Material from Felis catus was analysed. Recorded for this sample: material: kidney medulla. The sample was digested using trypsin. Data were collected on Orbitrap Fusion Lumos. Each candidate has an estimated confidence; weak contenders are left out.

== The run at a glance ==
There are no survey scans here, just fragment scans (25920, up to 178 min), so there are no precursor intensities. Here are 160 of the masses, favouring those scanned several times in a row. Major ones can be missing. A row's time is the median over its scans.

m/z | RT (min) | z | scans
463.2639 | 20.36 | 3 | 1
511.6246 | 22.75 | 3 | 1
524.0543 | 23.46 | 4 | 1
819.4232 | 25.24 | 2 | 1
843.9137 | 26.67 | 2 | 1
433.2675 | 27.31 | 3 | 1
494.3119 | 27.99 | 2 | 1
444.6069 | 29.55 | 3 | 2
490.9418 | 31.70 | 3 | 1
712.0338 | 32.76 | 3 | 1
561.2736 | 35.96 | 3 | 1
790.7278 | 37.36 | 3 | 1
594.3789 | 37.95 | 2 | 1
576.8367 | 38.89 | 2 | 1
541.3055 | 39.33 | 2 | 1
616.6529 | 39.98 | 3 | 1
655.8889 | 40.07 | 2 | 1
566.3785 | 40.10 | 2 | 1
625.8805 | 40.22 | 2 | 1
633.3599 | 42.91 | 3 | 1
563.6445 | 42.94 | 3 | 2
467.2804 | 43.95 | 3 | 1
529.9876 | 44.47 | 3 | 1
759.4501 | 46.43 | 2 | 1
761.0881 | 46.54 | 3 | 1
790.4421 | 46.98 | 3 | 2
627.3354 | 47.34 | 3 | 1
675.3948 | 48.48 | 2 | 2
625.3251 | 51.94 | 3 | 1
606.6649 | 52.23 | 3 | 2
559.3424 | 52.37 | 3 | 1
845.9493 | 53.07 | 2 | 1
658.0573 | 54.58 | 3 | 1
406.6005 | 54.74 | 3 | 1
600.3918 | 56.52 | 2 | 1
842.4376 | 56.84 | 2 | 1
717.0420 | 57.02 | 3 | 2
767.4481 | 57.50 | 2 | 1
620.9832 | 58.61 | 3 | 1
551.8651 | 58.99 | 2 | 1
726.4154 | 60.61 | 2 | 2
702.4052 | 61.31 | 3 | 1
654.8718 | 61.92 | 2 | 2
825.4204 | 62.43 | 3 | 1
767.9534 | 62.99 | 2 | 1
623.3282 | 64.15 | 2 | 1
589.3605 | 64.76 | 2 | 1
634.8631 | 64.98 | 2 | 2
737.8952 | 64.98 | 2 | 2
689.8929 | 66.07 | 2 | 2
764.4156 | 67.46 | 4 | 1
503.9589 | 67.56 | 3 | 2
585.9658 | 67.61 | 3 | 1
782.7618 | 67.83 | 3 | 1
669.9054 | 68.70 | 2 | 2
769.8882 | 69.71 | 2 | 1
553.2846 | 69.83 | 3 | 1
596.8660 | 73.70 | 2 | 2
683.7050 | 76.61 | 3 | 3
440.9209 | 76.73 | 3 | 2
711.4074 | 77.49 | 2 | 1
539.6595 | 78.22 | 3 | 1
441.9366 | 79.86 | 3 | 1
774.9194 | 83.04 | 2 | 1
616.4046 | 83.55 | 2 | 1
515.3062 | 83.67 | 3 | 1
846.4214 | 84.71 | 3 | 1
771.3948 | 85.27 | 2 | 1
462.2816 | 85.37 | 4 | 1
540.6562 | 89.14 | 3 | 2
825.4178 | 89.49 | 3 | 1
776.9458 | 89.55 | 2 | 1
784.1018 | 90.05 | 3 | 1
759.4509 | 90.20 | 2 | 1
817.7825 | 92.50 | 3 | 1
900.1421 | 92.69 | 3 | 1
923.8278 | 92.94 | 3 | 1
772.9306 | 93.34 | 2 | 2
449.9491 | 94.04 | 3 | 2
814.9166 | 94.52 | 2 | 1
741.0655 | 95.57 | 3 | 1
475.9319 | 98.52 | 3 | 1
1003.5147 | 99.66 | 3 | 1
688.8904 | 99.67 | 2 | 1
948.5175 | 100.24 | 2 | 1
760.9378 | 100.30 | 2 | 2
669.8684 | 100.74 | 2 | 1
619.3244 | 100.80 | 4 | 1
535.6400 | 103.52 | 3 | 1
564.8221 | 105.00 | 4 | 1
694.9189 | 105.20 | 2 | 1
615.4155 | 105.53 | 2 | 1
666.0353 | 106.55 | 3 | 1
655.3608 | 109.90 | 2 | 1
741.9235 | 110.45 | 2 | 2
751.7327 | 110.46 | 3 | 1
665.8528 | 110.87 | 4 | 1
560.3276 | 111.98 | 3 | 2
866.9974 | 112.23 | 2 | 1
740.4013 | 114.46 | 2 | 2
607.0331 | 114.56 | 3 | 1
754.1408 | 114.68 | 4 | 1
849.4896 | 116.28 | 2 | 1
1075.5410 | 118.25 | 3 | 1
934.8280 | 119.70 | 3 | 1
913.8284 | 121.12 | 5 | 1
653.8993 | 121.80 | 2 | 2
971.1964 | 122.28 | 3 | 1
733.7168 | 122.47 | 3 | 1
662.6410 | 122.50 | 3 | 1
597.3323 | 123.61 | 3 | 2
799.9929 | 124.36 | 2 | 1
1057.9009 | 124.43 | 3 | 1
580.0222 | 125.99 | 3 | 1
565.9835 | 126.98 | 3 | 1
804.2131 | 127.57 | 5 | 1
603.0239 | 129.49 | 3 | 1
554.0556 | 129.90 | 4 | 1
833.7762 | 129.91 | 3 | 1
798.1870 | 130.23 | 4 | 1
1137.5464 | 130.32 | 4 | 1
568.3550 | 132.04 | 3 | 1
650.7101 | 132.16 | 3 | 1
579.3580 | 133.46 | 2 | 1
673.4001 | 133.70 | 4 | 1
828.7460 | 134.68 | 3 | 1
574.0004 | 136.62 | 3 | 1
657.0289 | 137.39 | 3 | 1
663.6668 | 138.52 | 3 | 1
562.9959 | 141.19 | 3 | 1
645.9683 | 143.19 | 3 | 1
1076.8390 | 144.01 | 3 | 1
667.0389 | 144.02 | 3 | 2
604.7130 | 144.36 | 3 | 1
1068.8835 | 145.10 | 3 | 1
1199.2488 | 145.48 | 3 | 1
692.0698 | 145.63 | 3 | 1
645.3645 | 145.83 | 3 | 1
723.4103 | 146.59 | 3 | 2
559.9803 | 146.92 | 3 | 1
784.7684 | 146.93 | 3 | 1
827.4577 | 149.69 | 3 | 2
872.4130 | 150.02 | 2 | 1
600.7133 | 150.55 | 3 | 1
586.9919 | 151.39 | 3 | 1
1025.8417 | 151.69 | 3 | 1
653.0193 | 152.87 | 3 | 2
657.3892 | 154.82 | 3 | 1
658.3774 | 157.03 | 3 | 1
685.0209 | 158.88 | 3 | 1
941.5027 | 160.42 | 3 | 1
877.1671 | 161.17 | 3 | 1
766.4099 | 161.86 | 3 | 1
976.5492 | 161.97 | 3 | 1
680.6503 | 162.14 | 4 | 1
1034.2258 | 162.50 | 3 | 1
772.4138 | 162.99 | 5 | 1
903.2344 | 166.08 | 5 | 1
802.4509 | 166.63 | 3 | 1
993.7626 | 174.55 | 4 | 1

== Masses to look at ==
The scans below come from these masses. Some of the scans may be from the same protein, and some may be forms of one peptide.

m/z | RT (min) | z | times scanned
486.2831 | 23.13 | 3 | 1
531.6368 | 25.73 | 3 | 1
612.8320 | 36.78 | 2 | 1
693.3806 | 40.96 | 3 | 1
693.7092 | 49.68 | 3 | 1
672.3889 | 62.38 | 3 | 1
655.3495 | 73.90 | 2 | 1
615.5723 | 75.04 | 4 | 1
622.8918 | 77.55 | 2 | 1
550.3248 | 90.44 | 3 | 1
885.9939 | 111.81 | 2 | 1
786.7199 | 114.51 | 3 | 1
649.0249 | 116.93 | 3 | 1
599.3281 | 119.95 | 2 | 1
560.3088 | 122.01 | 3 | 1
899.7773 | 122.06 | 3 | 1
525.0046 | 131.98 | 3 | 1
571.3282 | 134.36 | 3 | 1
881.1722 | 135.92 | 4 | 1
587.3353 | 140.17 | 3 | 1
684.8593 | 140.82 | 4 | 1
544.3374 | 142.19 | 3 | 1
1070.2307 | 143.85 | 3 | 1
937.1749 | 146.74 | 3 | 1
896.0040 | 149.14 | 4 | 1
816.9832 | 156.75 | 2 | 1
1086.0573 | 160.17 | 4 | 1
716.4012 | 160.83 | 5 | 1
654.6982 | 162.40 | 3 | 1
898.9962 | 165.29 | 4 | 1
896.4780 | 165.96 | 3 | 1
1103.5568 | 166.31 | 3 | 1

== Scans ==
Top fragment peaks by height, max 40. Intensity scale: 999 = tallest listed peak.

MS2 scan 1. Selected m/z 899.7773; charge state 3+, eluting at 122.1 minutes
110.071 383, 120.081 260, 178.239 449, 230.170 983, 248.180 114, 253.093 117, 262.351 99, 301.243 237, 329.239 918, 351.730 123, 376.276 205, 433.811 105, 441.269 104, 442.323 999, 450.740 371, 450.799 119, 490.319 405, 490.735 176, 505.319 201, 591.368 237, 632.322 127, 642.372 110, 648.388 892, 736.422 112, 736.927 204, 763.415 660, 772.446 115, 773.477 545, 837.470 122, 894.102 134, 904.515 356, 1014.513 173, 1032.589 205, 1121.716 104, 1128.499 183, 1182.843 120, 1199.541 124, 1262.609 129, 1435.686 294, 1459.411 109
Proposed peptide: (tmt)-VIPSFMC(cam)QAGDFTNHN(deam)GTGGK(tmt) - 0.99
Peak labels: 110.071 immonium H, 120.081 immonium F, 230.170 whole tag, 253.093 int. HN(deam), 301.243 a1+, 329.239 b1+, 376.276 y1+, 442.323 b2+, 450.740 y7++, 490.319 y3+, 591.368 y4+, 648.388 y5+, 763.415 y6+, 773.477 b5+, 894.102 p-NH3+++, 904.515 b6+, 1014.513 y8+, 1128.499 y19++, 1435.686 b11+

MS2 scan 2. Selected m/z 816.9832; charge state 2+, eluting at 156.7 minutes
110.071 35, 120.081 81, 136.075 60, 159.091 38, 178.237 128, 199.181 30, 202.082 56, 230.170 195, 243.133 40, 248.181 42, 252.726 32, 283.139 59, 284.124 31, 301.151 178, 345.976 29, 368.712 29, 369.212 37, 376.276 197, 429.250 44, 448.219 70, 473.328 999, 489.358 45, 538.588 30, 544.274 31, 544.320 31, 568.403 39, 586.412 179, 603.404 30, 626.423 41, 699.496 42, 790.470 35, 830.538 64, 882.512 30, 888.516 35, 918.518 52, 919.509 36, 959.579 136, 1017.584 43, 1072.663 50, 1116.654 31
Proposed peptide: NSVFLIEMLLPK(tmt) - 0.99
Peak labels: 120.081 immonium F, 202.082 b2+, 230.170 whole tag, 243.133 int. IE, 283.139 b3-H2O+, 284.124 b3-NH3+, 301.151 b3+, 376.276 y1+, 448.219 b4+, 473.328 y2+, 544.274 b5-NH3+, 568.403 y3-H2O+, 586.412 y3+, 699.496 y4+, 830.538 y5+, 959.579 y6+, 1072.663 y7+

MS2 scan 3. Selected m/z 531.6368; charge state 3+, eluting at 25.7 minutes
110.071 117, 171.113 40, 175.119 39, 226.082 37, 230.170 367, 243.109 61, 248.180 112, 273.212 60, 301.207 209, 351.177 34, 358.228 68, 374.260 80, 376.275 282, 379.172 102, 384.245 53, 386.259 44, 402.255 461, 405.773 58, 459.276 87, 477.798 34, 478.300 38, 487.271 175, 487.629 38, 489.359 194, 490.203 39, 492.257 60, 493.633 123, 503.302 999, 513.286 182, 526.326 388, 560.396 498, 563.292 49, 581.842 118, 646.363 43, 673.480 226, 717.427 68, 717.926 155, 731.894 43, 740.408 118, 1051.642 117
Proposed peptide: LGNQEPSGHIALK(tmt) - 0.99
Peak labels: 110.071 immonium H, 171.113 b2+, 230.170 whole tag, 376.275 y1+, 379.172 int. PSGH, 405.773 y5++, 477.798 y7++, 478.300 y7++ isotope, 489.359 y2+, 492.257 int. PSGHI, 526.326 y8++, 560.396 y3+, 563.292 int. PSGHIA, 581.842 y9-H2O++, 646.363 y10-NH3++, 673.480 y4+, 731.894 y12-NH3++, 740.408 y12++, 1051.642 y8+

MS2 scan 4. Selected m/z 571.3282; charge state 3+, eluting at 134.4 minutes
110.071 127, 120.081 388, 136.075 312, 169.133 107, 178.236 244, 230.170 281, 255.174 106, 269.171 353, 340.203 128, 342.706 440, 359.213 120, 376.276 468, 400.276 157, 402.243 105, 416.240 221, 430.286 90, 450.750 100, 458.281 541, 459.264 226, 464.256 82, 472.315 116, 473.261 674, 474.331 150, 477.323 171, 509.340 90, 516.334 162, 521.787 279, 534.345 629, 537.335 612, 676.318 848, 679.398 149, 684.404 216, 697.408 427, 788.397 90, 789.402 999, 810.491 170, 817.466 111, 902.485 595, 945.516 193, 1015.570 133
Proposed peptide: (tmt)-MAEDLILYGTK(tmt) - 0.99
Peak labels: 136.075 immonium Y, 230.170 whole tag, 340.203 y4-H2O++, 376.276 y1+, 477.323 y2+, 516.334 y3-H2O+, 534.345 y3+, 676.318 b4+, 679.398 y4-H2O+, 697.408 y4+, 789.402 b5+, 810.491 y5+, 902.485 b6+, 1015.570 b7+

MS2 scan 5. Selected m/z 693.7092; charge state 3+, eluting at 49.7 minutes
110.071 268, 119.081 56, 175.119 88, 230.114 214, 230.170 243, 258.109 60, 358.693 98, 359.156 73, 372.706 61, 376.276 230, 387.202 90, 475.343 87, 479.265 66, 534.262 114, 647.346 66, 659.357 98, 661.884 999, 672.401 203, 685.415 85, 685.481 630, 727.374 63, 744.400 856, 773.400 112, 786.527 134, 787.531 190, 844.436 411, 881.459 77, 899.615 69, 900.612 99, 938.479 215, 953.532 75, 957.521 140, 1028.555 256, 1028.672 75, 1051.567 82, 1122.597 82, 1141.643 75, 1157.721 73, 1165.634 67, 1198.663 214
Proposed peptide: (tmt)-TNVN(deam)GGAIALGHPLGGSGTR - 0.85; else (tmt)-TN(deam)VNGGAIALGHPLGGSGTR - 0.15
Peak labels (first sequence): 110.071 immonium H, 175.119 y1+, 230.170 whole tag, 372.706 y8++, 534.262 y6+, 647.346 y7+, 659.357 b4+, 727.374 y8-NH3+, 744.400 y8+, 773.400 b6+, 844.436 b7+, 881.459 y9+, 938.479 y10+, 957.521 b8+, 1028.555 b9+, 1051.567 y11+, 1122.597 y12+, 1141.643 b10+, 1198.663 b11+

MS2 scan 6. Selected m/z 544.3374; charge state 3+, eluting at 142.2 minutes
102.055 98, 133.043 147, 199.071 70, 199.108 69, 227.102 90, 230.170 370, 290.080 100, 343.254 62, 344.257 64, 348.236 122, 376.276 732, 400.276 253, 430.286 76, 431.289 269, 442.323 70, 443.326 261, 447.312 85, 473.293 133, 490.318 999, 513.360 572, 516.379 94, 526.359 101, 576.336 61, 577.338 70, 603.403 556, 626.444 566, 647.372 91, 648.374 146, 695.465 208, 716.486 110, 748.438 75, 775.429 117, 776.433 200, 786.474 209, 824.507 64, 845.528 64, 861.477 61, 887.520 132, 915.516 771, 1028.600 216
Proposed peptide: (tmt)-GIILC(cam)ELINK(tmt) - 0.99
Peak labels: 102.055 immonium E, 133.043 immonium C(cam), 230.170 whole tag, 290.080 int. C(cam)E, 376.276 y1+, 400.276 b2+, 473.293 y2-NH3+, 490.318 y2+, 513.360 b3+, 603.403 y3+, 626.444 b4+, 716.486 y4+, 786.474 b5+, 845.528 y5+, 887.520 a6+, 915.516 b6+, 1028.600 b7+

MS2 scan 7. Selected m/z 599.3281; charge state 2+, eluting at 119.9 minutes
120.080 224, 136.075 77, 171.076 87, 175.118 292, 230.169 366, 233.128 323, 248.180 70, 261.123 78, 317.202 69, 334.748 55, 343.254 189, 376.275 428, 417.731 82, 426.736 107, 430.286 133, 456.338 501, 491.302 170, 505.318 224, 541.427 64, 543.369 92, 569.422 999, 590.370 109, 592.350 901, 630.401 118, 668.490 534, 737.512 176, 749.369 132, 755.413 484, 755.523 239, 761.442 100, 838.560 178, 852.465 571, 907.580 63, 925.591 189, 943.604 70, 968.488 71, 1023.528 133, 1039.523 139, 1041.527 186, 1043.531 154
Proposed peptide: (tmt)-SIISMFDR - 0.90
Peak labels: 120.080 immonium F, 175.118 y1+, 230.169 whole tag, 317.202 b1+, 430.286 b2+, 543.369 b3+, 630.401 b4+, 761.442 b5+, 1023.528 b7+

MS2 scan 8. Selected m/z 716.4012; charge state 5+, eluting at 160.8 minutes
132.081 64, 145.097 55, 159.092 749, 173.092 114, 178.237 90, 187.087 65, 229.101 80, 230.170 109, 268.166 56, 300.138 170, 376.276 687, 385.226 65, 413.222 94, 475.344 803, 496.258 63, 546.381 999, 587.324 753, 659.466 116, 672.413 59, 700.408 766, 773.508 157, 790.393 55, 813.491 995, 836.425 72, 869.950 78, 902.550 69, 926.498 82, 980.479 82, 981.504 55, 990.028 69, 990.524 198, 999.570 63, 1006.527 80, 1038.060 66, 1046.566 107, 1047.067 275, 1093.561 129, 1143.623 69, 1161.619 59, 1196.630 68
Proposed peptide: (tmt)-LEDILWSGLTDQHIQLPMAITAENLAVK(tmt) - 0.99
Peak labels: 145.097 int. TA-CO, 159.092 immonium W, 173.092 int. TA, 229.101 int. PM, 230.170 whole tag, 300.138 int. PMA, 376.276 y1+, 413.222 int. LPMA, 475.344 y2+, 546.381 y3+, 587.324 b3+, 659.466 y4+, 672.413 a4+, 700.408 b4+, 773.508 y5+, 813.491 b5+, 902.550 y6+, 981.504 b15-NH3++, 990.028 b15++, 999.570 b6+, 1038.060 b16-NH3++, 1046.566 b16++, 1143.623 b8+

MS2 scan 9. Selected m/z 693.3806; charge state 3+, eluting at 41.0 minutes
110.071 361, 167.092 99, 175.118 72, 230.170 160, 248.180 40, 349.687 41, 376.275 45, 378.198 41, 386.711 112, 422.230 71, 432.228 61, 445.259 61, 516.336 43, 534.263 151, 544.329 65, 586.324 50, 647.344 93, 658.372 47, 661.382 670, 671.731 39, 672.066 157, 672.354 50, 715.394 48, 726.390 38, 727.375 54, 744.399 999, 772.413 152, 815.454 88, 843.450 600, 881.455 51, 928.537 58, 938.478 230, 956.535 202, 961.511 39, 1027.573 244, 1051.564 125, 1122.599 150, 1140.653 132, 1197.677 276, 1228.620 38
Compared with scan 5, the neutral mass is about 0.99 Da lighter. Recurring here: scan 5's y1+, y6+, y7+, y8+, y9+, y10+, y11+ and y12+. Moved by the same mass: that scan's b4+ to 658.372, b6+ to 772.413, b7+ to 843.450, b8+ to 956.535, b9+ to 1027.573.
Proposed peptide: (tmt)-TNVNGGAIALGHPLGGSGTR - 0.99
Peak labels: 110.071 immonium H, 175.118 y1+, 230.170 whole tag, 432.228 y9-H2O++, 445.259 b2+, 516.336 a3+, 534.263 y6+, 544.329 b3+, 647.344 y7+, 658.372 b4+, 715.394 b5+, 726.390 y8-H2O+, 727.375 y8-NH3+, 744.399 y8+, 772.413 b6+, 815.454 a7+, 843.450 b7+, 881.455 y9+, 928.537 a8+, 938.478 y10+, 956.535 b8+, 1027.573 b9+, 1051.564 y11+, 1122.599 y12+, 1140.653 b10+, 1197.677 b11+

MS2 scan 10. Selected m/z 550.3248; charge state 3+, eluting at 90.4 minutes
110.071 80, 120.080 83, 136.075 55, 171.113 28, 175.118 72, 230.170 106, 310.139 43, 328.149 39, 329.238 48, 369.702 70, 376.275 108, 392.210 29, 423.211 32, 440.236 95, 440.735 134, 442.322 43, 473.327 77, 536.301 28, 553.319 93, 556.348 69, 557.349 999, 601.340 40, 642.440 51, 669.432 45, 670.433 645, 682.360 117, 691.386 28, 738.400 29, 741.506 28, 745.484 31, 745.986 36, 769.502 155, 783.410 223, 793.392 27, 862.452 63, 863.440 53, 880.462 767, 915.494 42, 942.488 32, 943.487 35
Proposed peptide: (tmt)-VLDIVPTEIHQR - 0.99
Peak labels: 110.071 immonium H, 175.118 y1+, 230.170 whole tag, 310.139 int. PTE-H2O, 328.149 int. PTE, 329.238 b1+, 392.210 y6++, 423.211 y3-NH3+, 440.236 y3+, 440.735 y7++, 442.322 b2+, 553.319 y4+, 557.349 b3+, 642.440 a4+, 670.433 b4+, 682.360 y5+, 741.506 a5+, 769.502 b5+, 783.410 y6+, 862.452 y7-H2O+, 863.440 y7-NH3+, 880.462 y7+

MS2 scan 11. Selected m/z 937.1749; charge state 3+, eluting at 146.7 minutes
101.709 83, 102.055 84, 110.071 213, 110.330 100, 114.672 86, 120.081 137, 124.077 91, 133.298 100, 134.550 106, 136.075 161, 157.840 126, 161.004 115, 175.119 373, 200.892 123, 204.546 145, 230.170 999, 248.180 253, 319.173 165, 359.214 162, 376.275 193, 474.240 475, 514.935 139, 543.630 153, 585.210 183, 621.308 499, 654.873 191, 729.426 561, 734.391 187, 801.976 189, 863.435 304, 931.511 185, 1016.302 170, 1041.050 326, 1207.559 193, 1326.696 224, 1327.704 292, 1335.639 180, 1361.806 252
Proposed peptide: (tmt)-EDFLEQSEQLFGAK(tmt)PVSLTGR - 0.99
Peak labels: 102.055 immonium E, 120.081 immonium F, 175.119 y1+, 230.170 whole tag, 359.214 b1+, 474.240 b2+, 621.308 b3+, 729.426 y7+, 734.391 b4+, 801.976 y13++, 863.435 b5+, 1041.050 b14++, 1207.559 b8+, 1361.806 y11+

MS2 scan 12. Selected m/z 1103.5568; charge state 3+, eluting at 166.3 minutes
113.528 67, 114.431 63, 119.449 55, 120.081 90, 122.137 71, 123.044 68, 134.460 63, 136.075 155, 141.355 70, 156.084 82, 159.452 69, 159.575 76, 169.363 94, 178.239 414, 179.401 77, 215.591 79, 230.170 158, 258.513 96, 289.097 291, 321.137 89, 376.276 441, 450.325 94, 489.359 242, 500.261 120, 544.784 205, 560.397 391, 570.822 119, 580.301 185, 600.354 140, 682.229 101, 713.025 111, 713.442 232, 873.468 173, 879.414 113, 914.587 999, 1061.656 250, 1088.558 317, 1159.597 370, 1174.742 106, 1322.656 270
Proposed peptide: (tmt)-IEQLC(cam)SGAAYC(cam)QFMDMLFPGSIALK(tmt) - 0.99
Peak labels: 120.081 immonium F, 136.075 immonium Y, 230.170 whole tag, 289.097 int. C(cam)Q, 376.276 y1+, 489.359 y2+, 560.397 y3+, 600.354 b3+, 713.442 b4+, 873.468 b5+, 914.587 y7+, 1061.656 y8+, 1088.558 b8+, 1159.597 b9+, 1174.742 y9+, 1322.656 b10+

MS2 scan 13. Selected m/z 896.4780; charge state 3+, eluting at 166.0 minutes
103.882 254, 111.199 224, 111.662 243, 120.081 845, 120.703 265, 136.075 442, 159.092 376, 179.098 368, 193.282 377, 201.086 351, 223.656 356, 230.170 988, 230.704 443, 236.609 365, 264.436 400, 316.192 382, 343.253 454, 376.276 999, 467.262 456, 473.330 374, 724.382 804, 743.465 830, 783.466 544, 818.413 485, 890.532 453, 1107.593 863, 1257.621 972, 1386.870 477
Proposed peptide: (tmt)-LTWLFGC(cam)PLLPGDVAQESWLR - 0.90
Peak labels: 120.081 immonium F, 159.092 immonium W, 230.170 whole tag, 343.253 b1+, 743.465 b4+, 818.413 y6+, 890.532 b5+, 1107.593 b7+, 1257.621 y11+

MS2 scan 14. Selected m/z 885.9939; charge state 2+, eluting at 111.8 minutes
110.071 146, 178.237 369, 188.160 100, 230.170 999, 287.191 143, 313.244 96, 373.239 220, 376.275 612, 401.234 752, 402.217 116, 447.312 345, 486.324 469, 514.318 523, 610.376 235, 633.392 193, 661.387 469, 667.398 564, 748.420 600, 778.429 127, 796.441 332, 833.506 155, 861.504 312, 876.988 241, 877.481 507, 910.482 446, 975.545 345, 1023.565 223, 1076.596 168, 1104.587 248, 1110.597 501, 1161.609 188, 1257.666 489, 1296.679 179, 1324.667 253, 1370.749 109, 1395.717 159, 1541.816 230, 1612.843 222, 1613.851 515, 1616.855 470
Proposed peptide: (tmt)-GNIFSLNEGYAK(tmt) - 0.99
Peak labels: 230.170 whole tag, 287.191 b1+, 373.239 a2+, 376.275 y1+, 401.234 b2+, 447.312 y2+, 486.324 a3+, 514.318 b3+, 610.376 y3+, 633.392 a4+, 661.387 b4+, 667.398 y4+, 748.420 b5+, 778.429 y5-H2O+, 796.441 y5+, 833.506 a6+, 861.504 b6+, 876.988 p-H2O++, 877.481 p-NH3++, 910.482 y6+, 975.545 b7+, 1023.565 y7+, 1076.596 a8+, 1104.587 b8+, 1110.597 y8+, 1161.609 b9+, 1257.666 y9+, 1296.679 a10+, 1324.667 b10+, 1370.749 y10+, 1395.717 b11+

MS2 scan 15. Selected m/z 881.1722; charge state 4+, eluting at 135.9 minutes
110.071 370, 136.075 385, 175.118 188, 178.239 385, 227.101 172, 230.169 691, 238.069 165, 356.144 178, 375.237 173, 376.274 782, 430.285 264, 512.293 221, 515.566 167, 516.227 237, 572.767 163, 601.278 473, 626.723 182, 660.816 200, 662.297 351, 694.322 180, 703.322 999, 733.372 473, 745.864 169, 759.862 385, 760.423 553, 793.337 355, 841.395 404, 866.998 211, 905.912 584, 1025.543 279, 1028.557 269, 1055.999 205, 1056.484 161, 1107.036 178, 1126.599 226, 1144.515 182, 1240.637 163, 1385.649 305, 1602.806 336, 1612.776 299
Proposed peptide: (tmt)-MGEDMHTIGFGIYEVPEEMTGQTNIHLSR - 0.99
Peak labels: 110.071 immonium H, 136.075 immonium Y, 175.118 y1+, 227.101 int. PE, 230.169 whole tag, 356.144 int. PEE, 375.237 y3+, 512.293 y4+, 516.227 b7++, 572.767 b8++, 601.278 b9++, 662.297 b4+, 694.322 b11-H2O++, 703.322 b11++, 759.862 b12++, 793.337 b5+, 841.395 b13++, 905.912 b14++, 1025.543 y9+, 1126.599 y10+, 1144.515 b8+, 1612.776 y14+

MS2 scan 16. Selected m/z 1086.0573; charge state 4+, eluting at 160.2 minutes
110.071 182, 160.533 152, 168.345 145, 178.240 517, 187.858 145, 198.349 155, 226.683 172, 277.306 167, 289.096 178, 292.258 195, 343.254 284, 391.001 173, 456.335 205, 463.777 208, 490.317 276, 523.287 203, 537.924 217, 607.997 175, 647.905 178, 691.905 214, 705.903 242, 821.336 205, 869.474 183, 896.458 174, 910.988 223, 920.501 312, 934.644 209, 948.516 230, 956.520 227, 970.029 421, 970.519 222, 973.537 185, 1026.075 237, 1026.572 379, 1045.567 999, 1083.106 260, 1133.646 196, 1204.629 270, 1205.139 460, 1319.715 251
Proposed peptide: (tmt)-ILC(cam)PGGEGFRPN(deam)PITVILEDIDEC(cam)QELPGLC(cam)QGGK(tmt) - 0.70
Peak labels: 289.096 int. C(cam)Q, 343.254 b1+, 456.335 b2+, 490.317 y3+, 523.287 y8++, 920.501 b15++, 948.516 y7+, 956.520 b7+, 970.029 b16++, 1026.572 b17++, 1045.567 y8+, 1083.106 b18++, 1205.139 b20++

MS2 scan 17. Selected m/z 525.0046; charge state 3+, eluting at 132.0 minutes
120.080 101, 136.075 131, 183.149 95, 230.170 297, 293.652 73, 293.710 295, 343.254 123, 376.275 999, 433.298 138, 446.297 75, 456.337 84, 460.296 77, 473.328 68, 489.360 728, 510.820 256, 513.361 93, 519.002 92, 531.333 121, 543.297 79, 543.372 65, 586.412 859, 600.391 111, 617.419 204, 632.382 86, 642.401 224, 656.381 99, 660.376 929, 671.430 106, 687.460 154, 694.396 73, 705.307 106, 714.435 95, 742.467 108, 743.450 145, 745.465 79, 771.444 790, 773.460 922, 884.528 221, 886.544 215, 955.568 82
Proposed peptide: (tmt)-TSLELLTPLK(tmt) - 0.99
Peak labels: 230.170 whole tag, 293.710 y3++, 376.275 y1+, 489.360 y2+, 519.002 p-H2O+++, 531.333 b3+, 586.412 y3+, 632.382 a4+, 660.376 b4+, 687.460 y4+, 745.465 a5+, 773.460 b5+, 886.544 b6+

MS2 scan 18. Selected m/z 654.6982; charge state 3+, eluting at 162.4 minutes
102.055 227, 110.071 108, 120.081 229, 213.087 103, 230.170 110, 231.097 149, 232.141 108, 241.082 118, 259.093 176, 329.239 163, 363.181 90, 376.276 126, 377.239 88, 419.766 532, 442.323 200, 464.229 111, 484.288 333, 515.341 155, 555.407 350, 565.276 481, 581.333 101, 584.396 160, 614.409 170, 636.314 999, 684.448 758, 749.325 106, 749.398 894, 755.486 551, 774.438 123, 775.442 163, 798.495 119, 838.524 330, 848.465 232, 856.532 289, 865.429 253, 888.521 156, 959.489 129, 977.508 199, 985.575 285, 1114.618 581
Proposed peptide: (tmt)-VILEATEEVLATTMGR - 0.99
Peak labels: 102.055 immonium E, 213.087 int. TE-H2O, 230.170 whole tag, 231.097 int. TE, 232.141 y2+, 241.082 int. EE-H2O, 259.093 int. EE, 329.239 b1+, 363.181 y3+, 442.323 b2+, 464.229 y4+, 555.407 b3+, 565.276 y5+, 636.314 y6+, 684.448 b4+, 749.398 y7+, 755.486 b5+, 838.524 b6-H2O+, 848.465 y8+, 856.532 b6+, 959.489 y9-H2O+, 977.508 y9+, 985.575 b7+, 1114.618 b8+

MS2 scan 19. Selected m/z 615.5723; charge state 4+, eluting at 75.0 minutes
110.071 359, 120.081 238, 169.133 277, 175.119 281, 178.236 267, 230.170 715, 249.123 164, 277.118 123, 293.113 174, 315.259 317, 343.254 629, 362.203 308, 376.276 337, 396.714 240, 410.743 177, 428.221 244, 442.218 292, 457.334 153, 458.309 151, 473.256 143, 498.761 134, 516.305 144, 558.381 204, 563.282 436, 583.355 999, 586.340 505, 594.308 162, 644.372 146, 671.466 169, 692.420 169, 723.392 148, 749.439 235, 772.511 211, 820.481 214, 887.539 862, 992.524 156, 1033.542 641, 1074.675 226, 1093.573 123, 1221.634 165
Proposed peptide: (tmt)-DAGLHC(cam)LELGATGDAGPHALVR - 0.99
Peak labels: 110.071 immonium H, 175.119 y1+, 230.170 whole tag, 362.203 b5++, 410.743 y8++, 442.218 b6++, 458.309 y4+, 473.256 b3+, 498.761 b7++, 563.282 b8++, 586.340 b4+, 692.420 y6+, 723.392 b5+, 749.439 y7+, 820.481 y8+, 992.524 y10+, 1093.573 y11+, 1221.634 y13+

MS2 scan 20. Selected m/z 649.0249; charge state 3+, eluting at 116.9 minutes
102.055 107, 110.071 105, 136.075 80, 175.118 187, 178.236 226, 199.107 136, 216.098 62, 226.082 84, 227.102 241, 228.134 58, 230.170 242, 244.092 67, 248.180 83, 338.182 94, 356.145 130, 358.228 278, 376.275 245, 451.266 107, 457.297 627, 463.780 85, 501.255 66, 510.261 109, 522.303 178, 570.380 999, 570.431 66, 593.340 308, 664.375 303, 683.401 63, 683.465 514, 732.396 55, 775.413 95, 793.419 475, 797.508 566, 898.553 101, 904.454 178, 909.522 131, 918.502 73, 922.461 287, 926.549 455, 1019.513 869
Proposed peptide: (tmt)-QVLLNEPEEAAALYR - 0.99
Peak labels: 102.055 immonium E, 136.075 immonium Y, 175.118 y1+, 199.107 int. EP-CO, 216.098 int. NE-CO, 226.082 int. NE-H2O, 227.102 int. EP, 228.134 int. LN, 230.170 whole tag, 244.092 int. NE, 338.182 y2+, 356.145 int. EPE, 358.228 b1+, 451.266 y3+, 457.297 b2+, 501.255 y9-H2O++, 510.261 y9++, 522.303 y4+, 570.380 b3+, 593.340 y5+, 664.375 y6+, 683.465 b4+, 775.413 y7-H2O+, 793.419 y7+, 797.508 b5+, 898.553 a6+, 904.454 y8-H2O+, 909.522 b6-NH3+, 922.461 y8+, 926.549 b6+, 1019.513 y9+

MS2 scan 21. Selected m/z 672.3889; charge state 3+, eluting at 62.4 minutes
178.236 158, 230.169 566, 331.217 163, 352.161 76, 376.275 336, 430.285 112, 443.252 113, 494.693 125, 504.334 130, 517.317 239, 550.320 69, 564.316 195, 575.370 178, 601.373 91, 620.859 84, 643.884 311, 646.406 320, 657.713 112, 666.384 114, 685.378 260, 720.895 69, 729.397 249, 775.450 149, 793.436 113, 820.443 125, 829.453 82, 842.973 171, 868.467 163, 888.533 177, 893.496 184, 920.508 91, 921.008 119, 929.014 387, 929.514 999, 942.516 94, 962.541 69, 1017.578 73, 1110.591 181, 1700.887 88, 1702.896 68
Proposed peptide: (tmt)-TVSPDRLELEAAQK(tmt) - 0.99
Peak labels: 230.169 whole tag, 331.217 b1+, 376.275 y1+, 430.285 b2+, 443.252 b6++, 504.334 y2+, 517.317 b3+, 564.316 b8++, 575.370 y3+, 620.859 b9++, 643.884 y9++, 646.406 y4+, 666.384 p-H2O+++, 685.378 b10++, 720.895 b11++, 729.397 b5+, 775.450 y5+, 793.436 y12++, 820.443 b13++, 842.973 y13++, 868.467 b6-NH3+, 888.533 y6+, 1017.578 y7+, 1110.591 b8-NH3+

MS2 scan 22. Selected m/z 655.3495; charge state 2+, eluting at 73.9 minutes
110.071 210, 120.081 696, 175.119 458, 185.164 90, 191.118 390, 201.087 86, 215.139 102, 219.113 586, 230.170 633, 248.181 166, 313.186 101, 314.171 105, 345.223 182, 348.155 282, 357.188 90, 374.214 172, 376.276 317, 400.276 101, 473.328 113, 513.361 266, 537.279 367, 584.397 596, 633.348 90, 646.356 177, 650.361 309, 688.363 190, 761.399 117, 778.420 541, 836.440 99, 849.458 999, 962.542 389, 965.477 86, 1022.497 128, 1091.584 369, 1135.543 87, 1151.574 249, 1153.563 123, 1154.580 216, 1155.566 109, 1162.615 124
Proposed peptide: no peptide assigned

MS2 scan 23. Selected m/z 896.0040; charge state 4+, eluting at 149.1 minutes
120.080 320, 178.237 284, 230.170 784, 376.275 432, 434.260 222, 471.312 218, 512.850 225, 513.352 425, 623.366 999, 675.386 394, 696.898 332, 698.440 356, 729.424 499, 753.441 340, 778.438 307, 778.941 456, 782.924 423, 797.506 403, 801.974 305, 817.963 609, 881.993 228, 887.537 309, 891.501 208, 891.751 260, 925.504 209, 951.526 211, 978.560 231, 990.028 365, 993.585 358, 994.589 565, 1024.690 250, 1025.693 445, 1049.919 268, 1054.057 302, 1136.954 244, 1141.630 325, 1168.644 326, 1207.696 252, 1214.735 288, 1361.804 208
Against scan 11, the neutral mass is about 771.48 Da heavier. The peaks in common include scan 11's y7+, y11+ and y13++.
Proposed peptide: (tmt)-GFPIK(tmt)EDFLEQSEQLFGAK(tmt)PVSLTGR - 0.90
Peak labels: 120.080 immonium F, 230.170 whole tag, 434.260 b2+, 623.366 b7++, 696.898 b8++, 729.424 y7+, 753.441 b9++, 801.974 y13++, 817.963 b10++, 881.993 b11++, 891.501 p-H2O++++, 891.751 p-NH3++++, 925.504 b12++, 951.526 b19+++, 990.028 b13++, 1049.919 y24+++, 1054.057 b14++, 1168.644 y19++, 1214.735 y10+, 1361.804 y11+

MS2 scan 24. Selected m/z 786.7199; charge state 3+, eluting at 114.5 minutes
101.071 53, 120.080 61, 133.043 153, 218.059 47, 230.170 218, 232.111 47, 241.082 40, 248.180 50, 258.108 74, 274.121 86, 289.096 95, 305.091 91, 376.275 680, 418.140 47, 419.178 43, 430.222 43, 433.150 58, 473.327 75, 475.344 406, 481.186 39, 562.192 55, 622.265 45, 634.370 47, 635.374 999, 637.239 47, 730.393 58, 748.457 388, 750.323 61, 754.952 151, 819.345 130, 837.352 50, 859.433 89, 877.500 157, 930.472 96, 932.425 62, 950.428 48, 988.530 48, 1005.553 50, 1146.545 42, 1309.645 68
Proposed peptide: LC(cam)GSGFQSIVSGC(cam)QEIC(cam)VK(tmt) - 0.99
Peak labels: 101.071 immonium Q, 120.080 immonium F, 133.043 immonium C(cam), 218.059 int. C(cam)G, 230.170 whole tag, 258.108 int. QE, 274.121 b2+, 289.096 int. C(cam)Q, 305.091 int. C(cam)GS, 376.275 y1+, 418.140 int. C(cam)QE, 433.150 int. SGC(cam)Q, 475.344 y2+, 622.265 b6+, 635.374 y3+, 748.457 y4+, 750.323 b7+, 819.345 b8-H2O+, 837.352 b8+, 877.500 y5+, 932.425 b9-H2O+, 988.530 y6-NH3+, 1005.553 y6+, 1309.645 y9+

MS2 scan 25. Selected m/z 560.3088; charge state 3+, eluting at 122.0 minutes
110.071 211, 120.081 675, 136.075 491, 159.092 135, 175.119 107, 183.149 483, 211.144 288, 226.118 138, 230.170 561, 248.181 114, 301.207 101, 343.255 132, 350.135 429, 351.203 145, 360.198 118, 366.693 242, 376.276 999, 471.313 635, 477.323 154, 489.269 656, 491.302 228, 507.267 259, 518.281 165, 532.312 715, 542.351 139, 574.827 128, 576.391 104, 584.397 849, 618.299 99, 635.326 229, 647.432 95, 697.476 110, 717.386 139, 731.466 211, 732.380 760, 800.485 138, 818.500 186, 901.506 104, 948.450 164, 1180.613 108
Proposed peptide: (tmt)-IQLFSEPQFQGR - 0.99
Peak labels: 120.081 immonium F, 175.119 y1+, 226.118 int. PQ, 230.170 whole tag, 343.255 b1+, 360.198 y3+, 366.693 y6++, 471.313 b2+, 507.267 y4+, 584.397 b3+, 618.299 y5-NH3+, 635.326 y5+, 731.466 b4+, 732.380 y6+, 800.485 b5-H2O+, 818.500 b5+, 948.450 y8+

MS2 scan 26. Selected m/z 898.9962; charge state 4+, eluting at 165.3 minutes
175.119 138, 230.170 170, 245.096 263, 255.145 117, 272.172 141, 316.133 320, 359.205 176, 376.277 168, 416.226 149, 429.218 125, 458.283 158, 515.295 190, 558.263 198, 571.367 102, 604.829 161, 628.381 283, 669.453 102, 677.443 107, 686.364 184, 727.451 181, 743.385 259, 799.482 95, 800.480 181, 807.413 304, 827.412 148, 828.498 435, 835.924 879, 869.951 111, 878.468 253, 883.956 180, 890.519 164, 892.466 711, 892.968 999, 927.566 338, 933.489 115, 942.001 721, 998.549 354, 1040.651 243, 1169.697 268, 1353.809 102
Proposed peptide: (tmt)-VNLIGEHTDYNQGLVLPM(ox)ALELVTVLVGSPR - 0.99
Peak labels: 175.119 y1+, 230.170 whole tag, 245.096 int. PM(ox), 255.145 y2-NH3+, 272.172 y2+, 316.133 int. PM(ox)A, 359.205 y3+, 416.226 y4+, 429.218 int. LPM(ox)A, 515.295 y5+, 558.263 int. PM(ox)ALE, 604.829 b9++, 628.381 y6+, 669.453 b4+, 686.364 b10++, 727.451 y7+, 743.385 b11++, 807.413 b12++, 827.412 b13-NH3++, 828.498 y8+, 835.924 b13++, 883.956 b14-NH3++, 892.466 b14++, 892.968 b14++ isotope, 927.566 y9+, 933.489 b15-NH3++, 942.001 b15++, 998.549 b16++, 1040.651 y10+, 1169.697 y11+, 1353.809 y13+

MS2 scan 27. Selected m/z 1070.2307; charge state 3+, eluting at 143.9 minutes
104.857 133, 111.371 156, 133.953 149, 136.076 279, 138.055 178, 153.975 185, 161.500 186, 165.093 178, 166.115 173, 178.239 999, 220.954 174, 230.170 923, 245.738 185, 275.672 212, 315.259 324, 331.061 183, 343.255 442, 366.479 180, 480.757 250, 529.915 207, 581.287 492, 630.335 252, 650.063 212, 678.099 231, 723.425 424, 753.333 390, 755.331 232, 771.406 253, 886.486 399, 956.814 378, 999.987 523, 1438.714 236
Proposed peptide: (tmt)-LPPGEYILVPSTFEPNK(tmt)DGDFC(cam)VR - 0.60
Peak labels: 136.076 immonium Y, 230.170 whole tag, 315.259 a1+, 343.255 b1+, 581.287 y4+, 723.425 b5+, 753.333 y6+, 886.486 b6+

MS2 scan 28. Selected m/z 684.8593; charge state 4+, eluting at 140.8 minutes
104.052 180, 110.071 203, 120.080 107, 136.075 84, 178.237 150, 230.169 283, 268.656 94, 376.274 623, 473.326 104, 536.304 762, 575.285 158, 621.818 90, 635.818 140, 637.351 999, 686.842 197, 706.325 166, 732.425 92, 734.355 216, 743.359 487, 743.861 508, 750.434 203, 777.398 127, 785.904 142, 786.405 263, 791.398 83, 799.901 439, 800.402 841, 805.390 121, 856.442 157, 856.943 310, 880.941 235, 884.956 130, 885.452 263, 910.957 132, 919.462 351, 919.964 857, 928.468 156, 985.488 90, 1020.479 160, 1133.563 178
Proposed peptide: (tmt)-TEDMVSQLHTNLLGSMLTC(cam)K(tmt) - 0.99
Peak labels: 104.052 immonium M, 110.071 immonium H, 230.169 whole tag, 268.656 y2++, 376.274 y1+, 536.304 y2+, 575.285 b3+, 635.818 b9++, 637.351 y3+, 706.325 b4+, 732.425 y4-H2O+, 734.355 b11-H2O++, 743.359 b11++, 743.861 b11++ isotope, 750.434 y4+, 777.398 a5+, 799.901 b12++, 800.402 b12++ isotope, 805.390 b5+, 856.442 b13++, 856.943 b13++ isotope, 884.956 b14++, 885.452 b14++ isotope, 919.462 b15-H2O++, 919.964 b15-NH3++, 928.468 b15++, 1020.479 b7+, 1133.563 b8+

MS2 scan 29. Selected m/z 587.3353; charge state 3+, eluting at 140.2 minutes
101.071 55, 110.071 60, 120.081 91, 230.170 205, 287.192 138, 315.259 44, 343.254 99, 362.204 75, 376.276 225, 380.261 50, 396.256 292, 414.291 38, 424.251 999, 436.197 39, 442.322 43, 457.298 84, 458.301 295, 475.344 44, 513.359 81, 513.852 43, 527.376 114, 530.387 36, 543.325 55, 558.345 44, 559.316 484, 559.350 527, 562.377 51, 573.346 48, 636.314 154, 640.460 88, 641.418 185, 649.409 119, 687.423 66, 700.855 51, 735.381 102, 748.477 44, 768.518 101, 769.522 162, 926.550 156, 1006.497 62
Proposed peptide: (tmt)-IVAQIGDVVSLTC(cam)R - 0.99
Peak labels: 101.071 immonium Q, 230.170 whole tag, 315.259 a1+, 343.254 b1+, 436.197 y3+, 442.322 b2+, 513.359 b3+, 636.314 y5+, 641.418 b4+, 735.381 y6+, 926.550 b7+, 1006.497 y9+
Likely also present: (tmt)-LALIQLQVSSVK(tmt)/3 at m/z 586.38, with 376.276 y1+, 414.291 b2+, 475.344 y2+, 527.376 b3+, 562.377 y3+, 640.460 b4+, 649.409 y4+, 748.477 y5+, 768.518 b5+

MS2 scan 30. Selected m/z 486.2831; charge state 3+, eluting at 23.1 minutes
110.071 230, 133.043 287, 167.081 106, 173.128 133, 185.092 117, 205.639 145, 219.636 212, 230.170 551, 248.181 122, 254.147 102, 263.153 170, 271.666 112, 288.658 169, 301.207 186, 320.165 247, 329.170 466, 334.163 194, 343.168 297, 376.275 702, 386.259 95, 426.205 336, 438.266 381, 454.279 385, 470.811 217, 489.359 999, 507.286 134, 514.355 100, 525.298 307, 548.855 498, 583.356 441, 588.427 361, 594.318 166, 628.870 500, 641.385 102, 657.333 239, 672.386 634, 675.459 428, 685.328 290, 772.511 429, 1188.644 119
Proposed peptide: (tmt)-AHSC(cam)PSVLK(tmt) - 0.99
Peak labels: 110.071 immonium H, 133.043 immonium C(cam), 167.081 int. PS-H2O, 185.092 int. PS, 219.636 b2++, 230.170 whole tag, 254.147 b3-H2O++, 263.153 b3++, 301.207 b1+, 334.163 b4-H2O++, 343.168 b4++, 376.275 y1+, 426.205 b6-H2O++, 438.266 b2+, 489.359 y2+, 507.286 b3-H2O+, 525.298 b3+, 588.427 y3+, 657.333 a4+, 675.459 y4+, 685.328 b4+, 772.511 y5+

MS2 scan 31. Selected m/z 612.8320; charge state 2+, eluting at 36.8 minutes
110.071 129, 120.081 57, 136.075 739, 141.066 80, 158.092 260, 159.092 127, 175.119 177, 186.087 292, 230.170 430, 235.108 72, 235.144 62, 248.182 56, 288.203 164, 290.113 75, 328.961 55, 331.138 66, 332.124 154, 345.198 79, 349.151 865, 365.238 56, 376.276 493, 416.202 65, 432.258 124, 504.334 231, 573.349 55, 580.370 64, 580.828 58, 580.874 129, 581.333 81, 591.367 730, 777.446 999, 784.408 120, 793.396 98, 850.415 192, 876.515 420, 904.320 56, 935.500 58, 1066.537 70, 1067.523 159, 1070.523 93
Proposed peptide: no reliable match

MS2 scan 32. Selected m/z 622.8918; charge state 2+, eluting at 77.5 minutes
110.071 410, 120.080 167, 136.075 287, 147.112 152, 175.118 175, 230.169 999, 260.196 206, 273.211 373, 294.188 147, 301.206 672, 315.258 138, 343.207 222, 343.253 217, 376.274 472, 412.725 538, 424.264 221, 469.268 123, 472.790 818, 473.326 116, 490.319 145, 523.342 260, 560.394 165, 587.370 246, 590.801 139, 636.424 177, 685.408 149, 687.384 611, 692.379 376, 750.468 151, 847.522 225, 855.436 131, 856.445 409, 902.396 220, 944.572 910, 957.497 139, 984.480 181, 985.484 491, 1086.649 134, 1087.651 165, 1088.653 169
Proposed peptide: (tmt)-APPNLFK(tmt) - 0.99
Peak labels: 120.080 immonium F, 230.169 whole tag, 273.211 a1+, 301.206 b1+, 376.274 y1+, 424.264 y5++, 472.790 y6++, 523.342 y2+, 636.424 y3+, 750.468 y4+, 847.522 y5+, 944.572 y6+

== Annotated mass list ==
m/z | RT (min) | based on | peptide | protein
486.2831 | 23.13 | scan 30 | (tmt)-AHSC(cam)PSVLK(tmt) | PROS1
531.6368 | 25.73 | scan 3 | LGNQEPSGHIALK(tmt) | SERPINF2
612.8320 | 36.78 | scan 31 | unassigned | -
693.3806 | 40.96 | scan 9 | (tmt)-TNVNGGAIALGHPLGGSGTR | ACAA2
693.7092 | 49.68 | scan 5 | (tmt)-TNVN(deam)GGAIALGHPLGGSGTR (site uncertain) | ACAA2
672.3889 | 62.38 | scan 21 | (tmt)-TVSPDRLELEAAQK(tmt) | KPNB1
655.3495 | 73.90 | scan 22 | unassigned | -
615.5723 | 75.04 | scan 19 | (tmt)-DAGLHC(cam)LELGATGDAGPHALVR | PFAS
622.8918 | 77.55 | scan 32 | (tmt)-APPNLFK(tmt) | CAPN2
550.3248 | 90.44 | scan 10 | (tmt)-VLDIVPTEIHQR | FBP1
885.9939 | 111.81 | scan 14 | (tmt)-GNIFSLNEGYAK(tmt) | FBP1
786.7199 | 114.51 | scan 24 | LC(cam)GSGFQSIVSGC(cam)QEIC(cam)VK(tmt) | ACAA2
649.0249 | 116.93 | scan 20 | (tmt)-QVLLNEPEEAAALYR | RNF123
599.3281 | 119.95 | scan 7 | (tmt)-SIISMFDR | ABHD5
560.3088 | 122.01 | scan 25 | (tmt)-IQLFSEPQFQGR | CRYBG1
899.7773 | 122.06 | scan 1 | (tmt)-VIPSFMC(cam)QAGDFTNHN(deam)GTGGK(tmt) | PPIF
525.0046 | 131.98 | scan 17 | (tmt)-TSLELLTPLK(tmt) | PROS1
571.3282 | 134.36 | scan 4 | (tmt)-MAEDLILYGTK(tmt) | ASL
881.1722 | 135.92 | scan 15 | (tmt)-MGEDMHTIGFGIYEVPEEMTGQTNIHLSR | CAPN2
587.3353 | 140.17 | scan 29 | (tmt)-IVAQIGDVVSLTC(cam)R | VCAM1
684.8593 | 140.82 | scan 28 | (tmt)-TEDMVSQLHTNLLGSMLTC(cam)K(tmt) | CBR4
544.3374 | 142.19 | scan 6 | (tmt)-GIILC(cam)ELINK(tmt) | CNN3
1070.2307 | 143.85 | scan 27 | (tmt)-LPPGEYILVPSTFEPNK(tmt)DGDFC(cam)VR (uncertain) | CAPN2, if the peptide is right
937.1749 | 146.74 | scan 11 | (tmt)-EDFLEQSEQLFGAK(tmt)PVSLTGR | SERPINF2
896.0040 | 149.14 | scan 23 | (tmt)-GFPIK(tmt)EDFLEQSEQLFGAK(tmt)PVSLTGR | SERPINF2
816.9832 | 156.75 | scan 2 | NSVFLIEMLLPK(tmt) | AOC1
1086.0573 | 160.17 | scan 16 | (tmt)-ILC(cam)PGGEGFRPN(deam)PITVILEDIDEC(cam)QELPGLC(cam)QGGK(tmt) (uncertain) | FBN1, if the peptide is right
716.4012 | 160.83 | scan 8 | (tmt)-LEDILWSGLTDQHIQLPMAITAENLAVK(tmt) | ACAA2
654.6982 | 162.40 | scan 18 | (tmt)-VILEATEEVLATTMGR | GARRE1
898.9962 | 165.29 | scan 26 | (tmt)-VNLIGEHTDYNQGLVLPM(ox)ALELVTVLVGSPR | GALK1
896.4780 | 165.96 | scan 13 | (tmt)-LTWLFGC(cam)PLLPGDVAQESWLR | PFAS
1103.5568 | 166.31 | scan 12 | (tmt)-IEQLC(cam)SGAAYC(cam)QFMDMLFPGSIALK(tmt) | MAPRE1

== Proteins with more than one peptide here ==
- Scans 3, 11 and 23: 3 peptides of Serpin domain-containing protein (SERPINF2, A0ABI8AJH7). These scans cover residues 60-72 and 179-204 of its 499 residues.
- Scans 5, 8, 9 and 24: 3 peptides of Acetyl-CoA acyltransferase 2 (ACAA2, A0ABI7Y556). These scans cover residues 91-109, 144-171 and 341-360 of its 397 residues.
- Scans 10 and 14: 2 peptides of Fructose-1,6-bisphosphatase 1 (FBP1, A0ABI7WF20). These scans cover residues 207-218 and 303-314 of its 338 residues.
- Scans 13 and 19: 2 peptides of phosphoribosylformylglycinamidine synthase (PFAS, A0ABI8AJN8). These scans cover residues 60-80 and 968-989 of its 1336 residues.
- Scans 15 and 32: 2 peptides of Calpain-2 catalytic subunit (CAPN2, A0ABI7WJN4). These scans cover residues 220-226 and 422-450 of its 804 residues. Scan 27 may belong here too.
- Scans 17 and 30: 2 peptides of Vitamin K-dependent protein S (PROS1, A0ABI7XN73). These scans cover residues 623-632 and 704-712 of its 717 residues.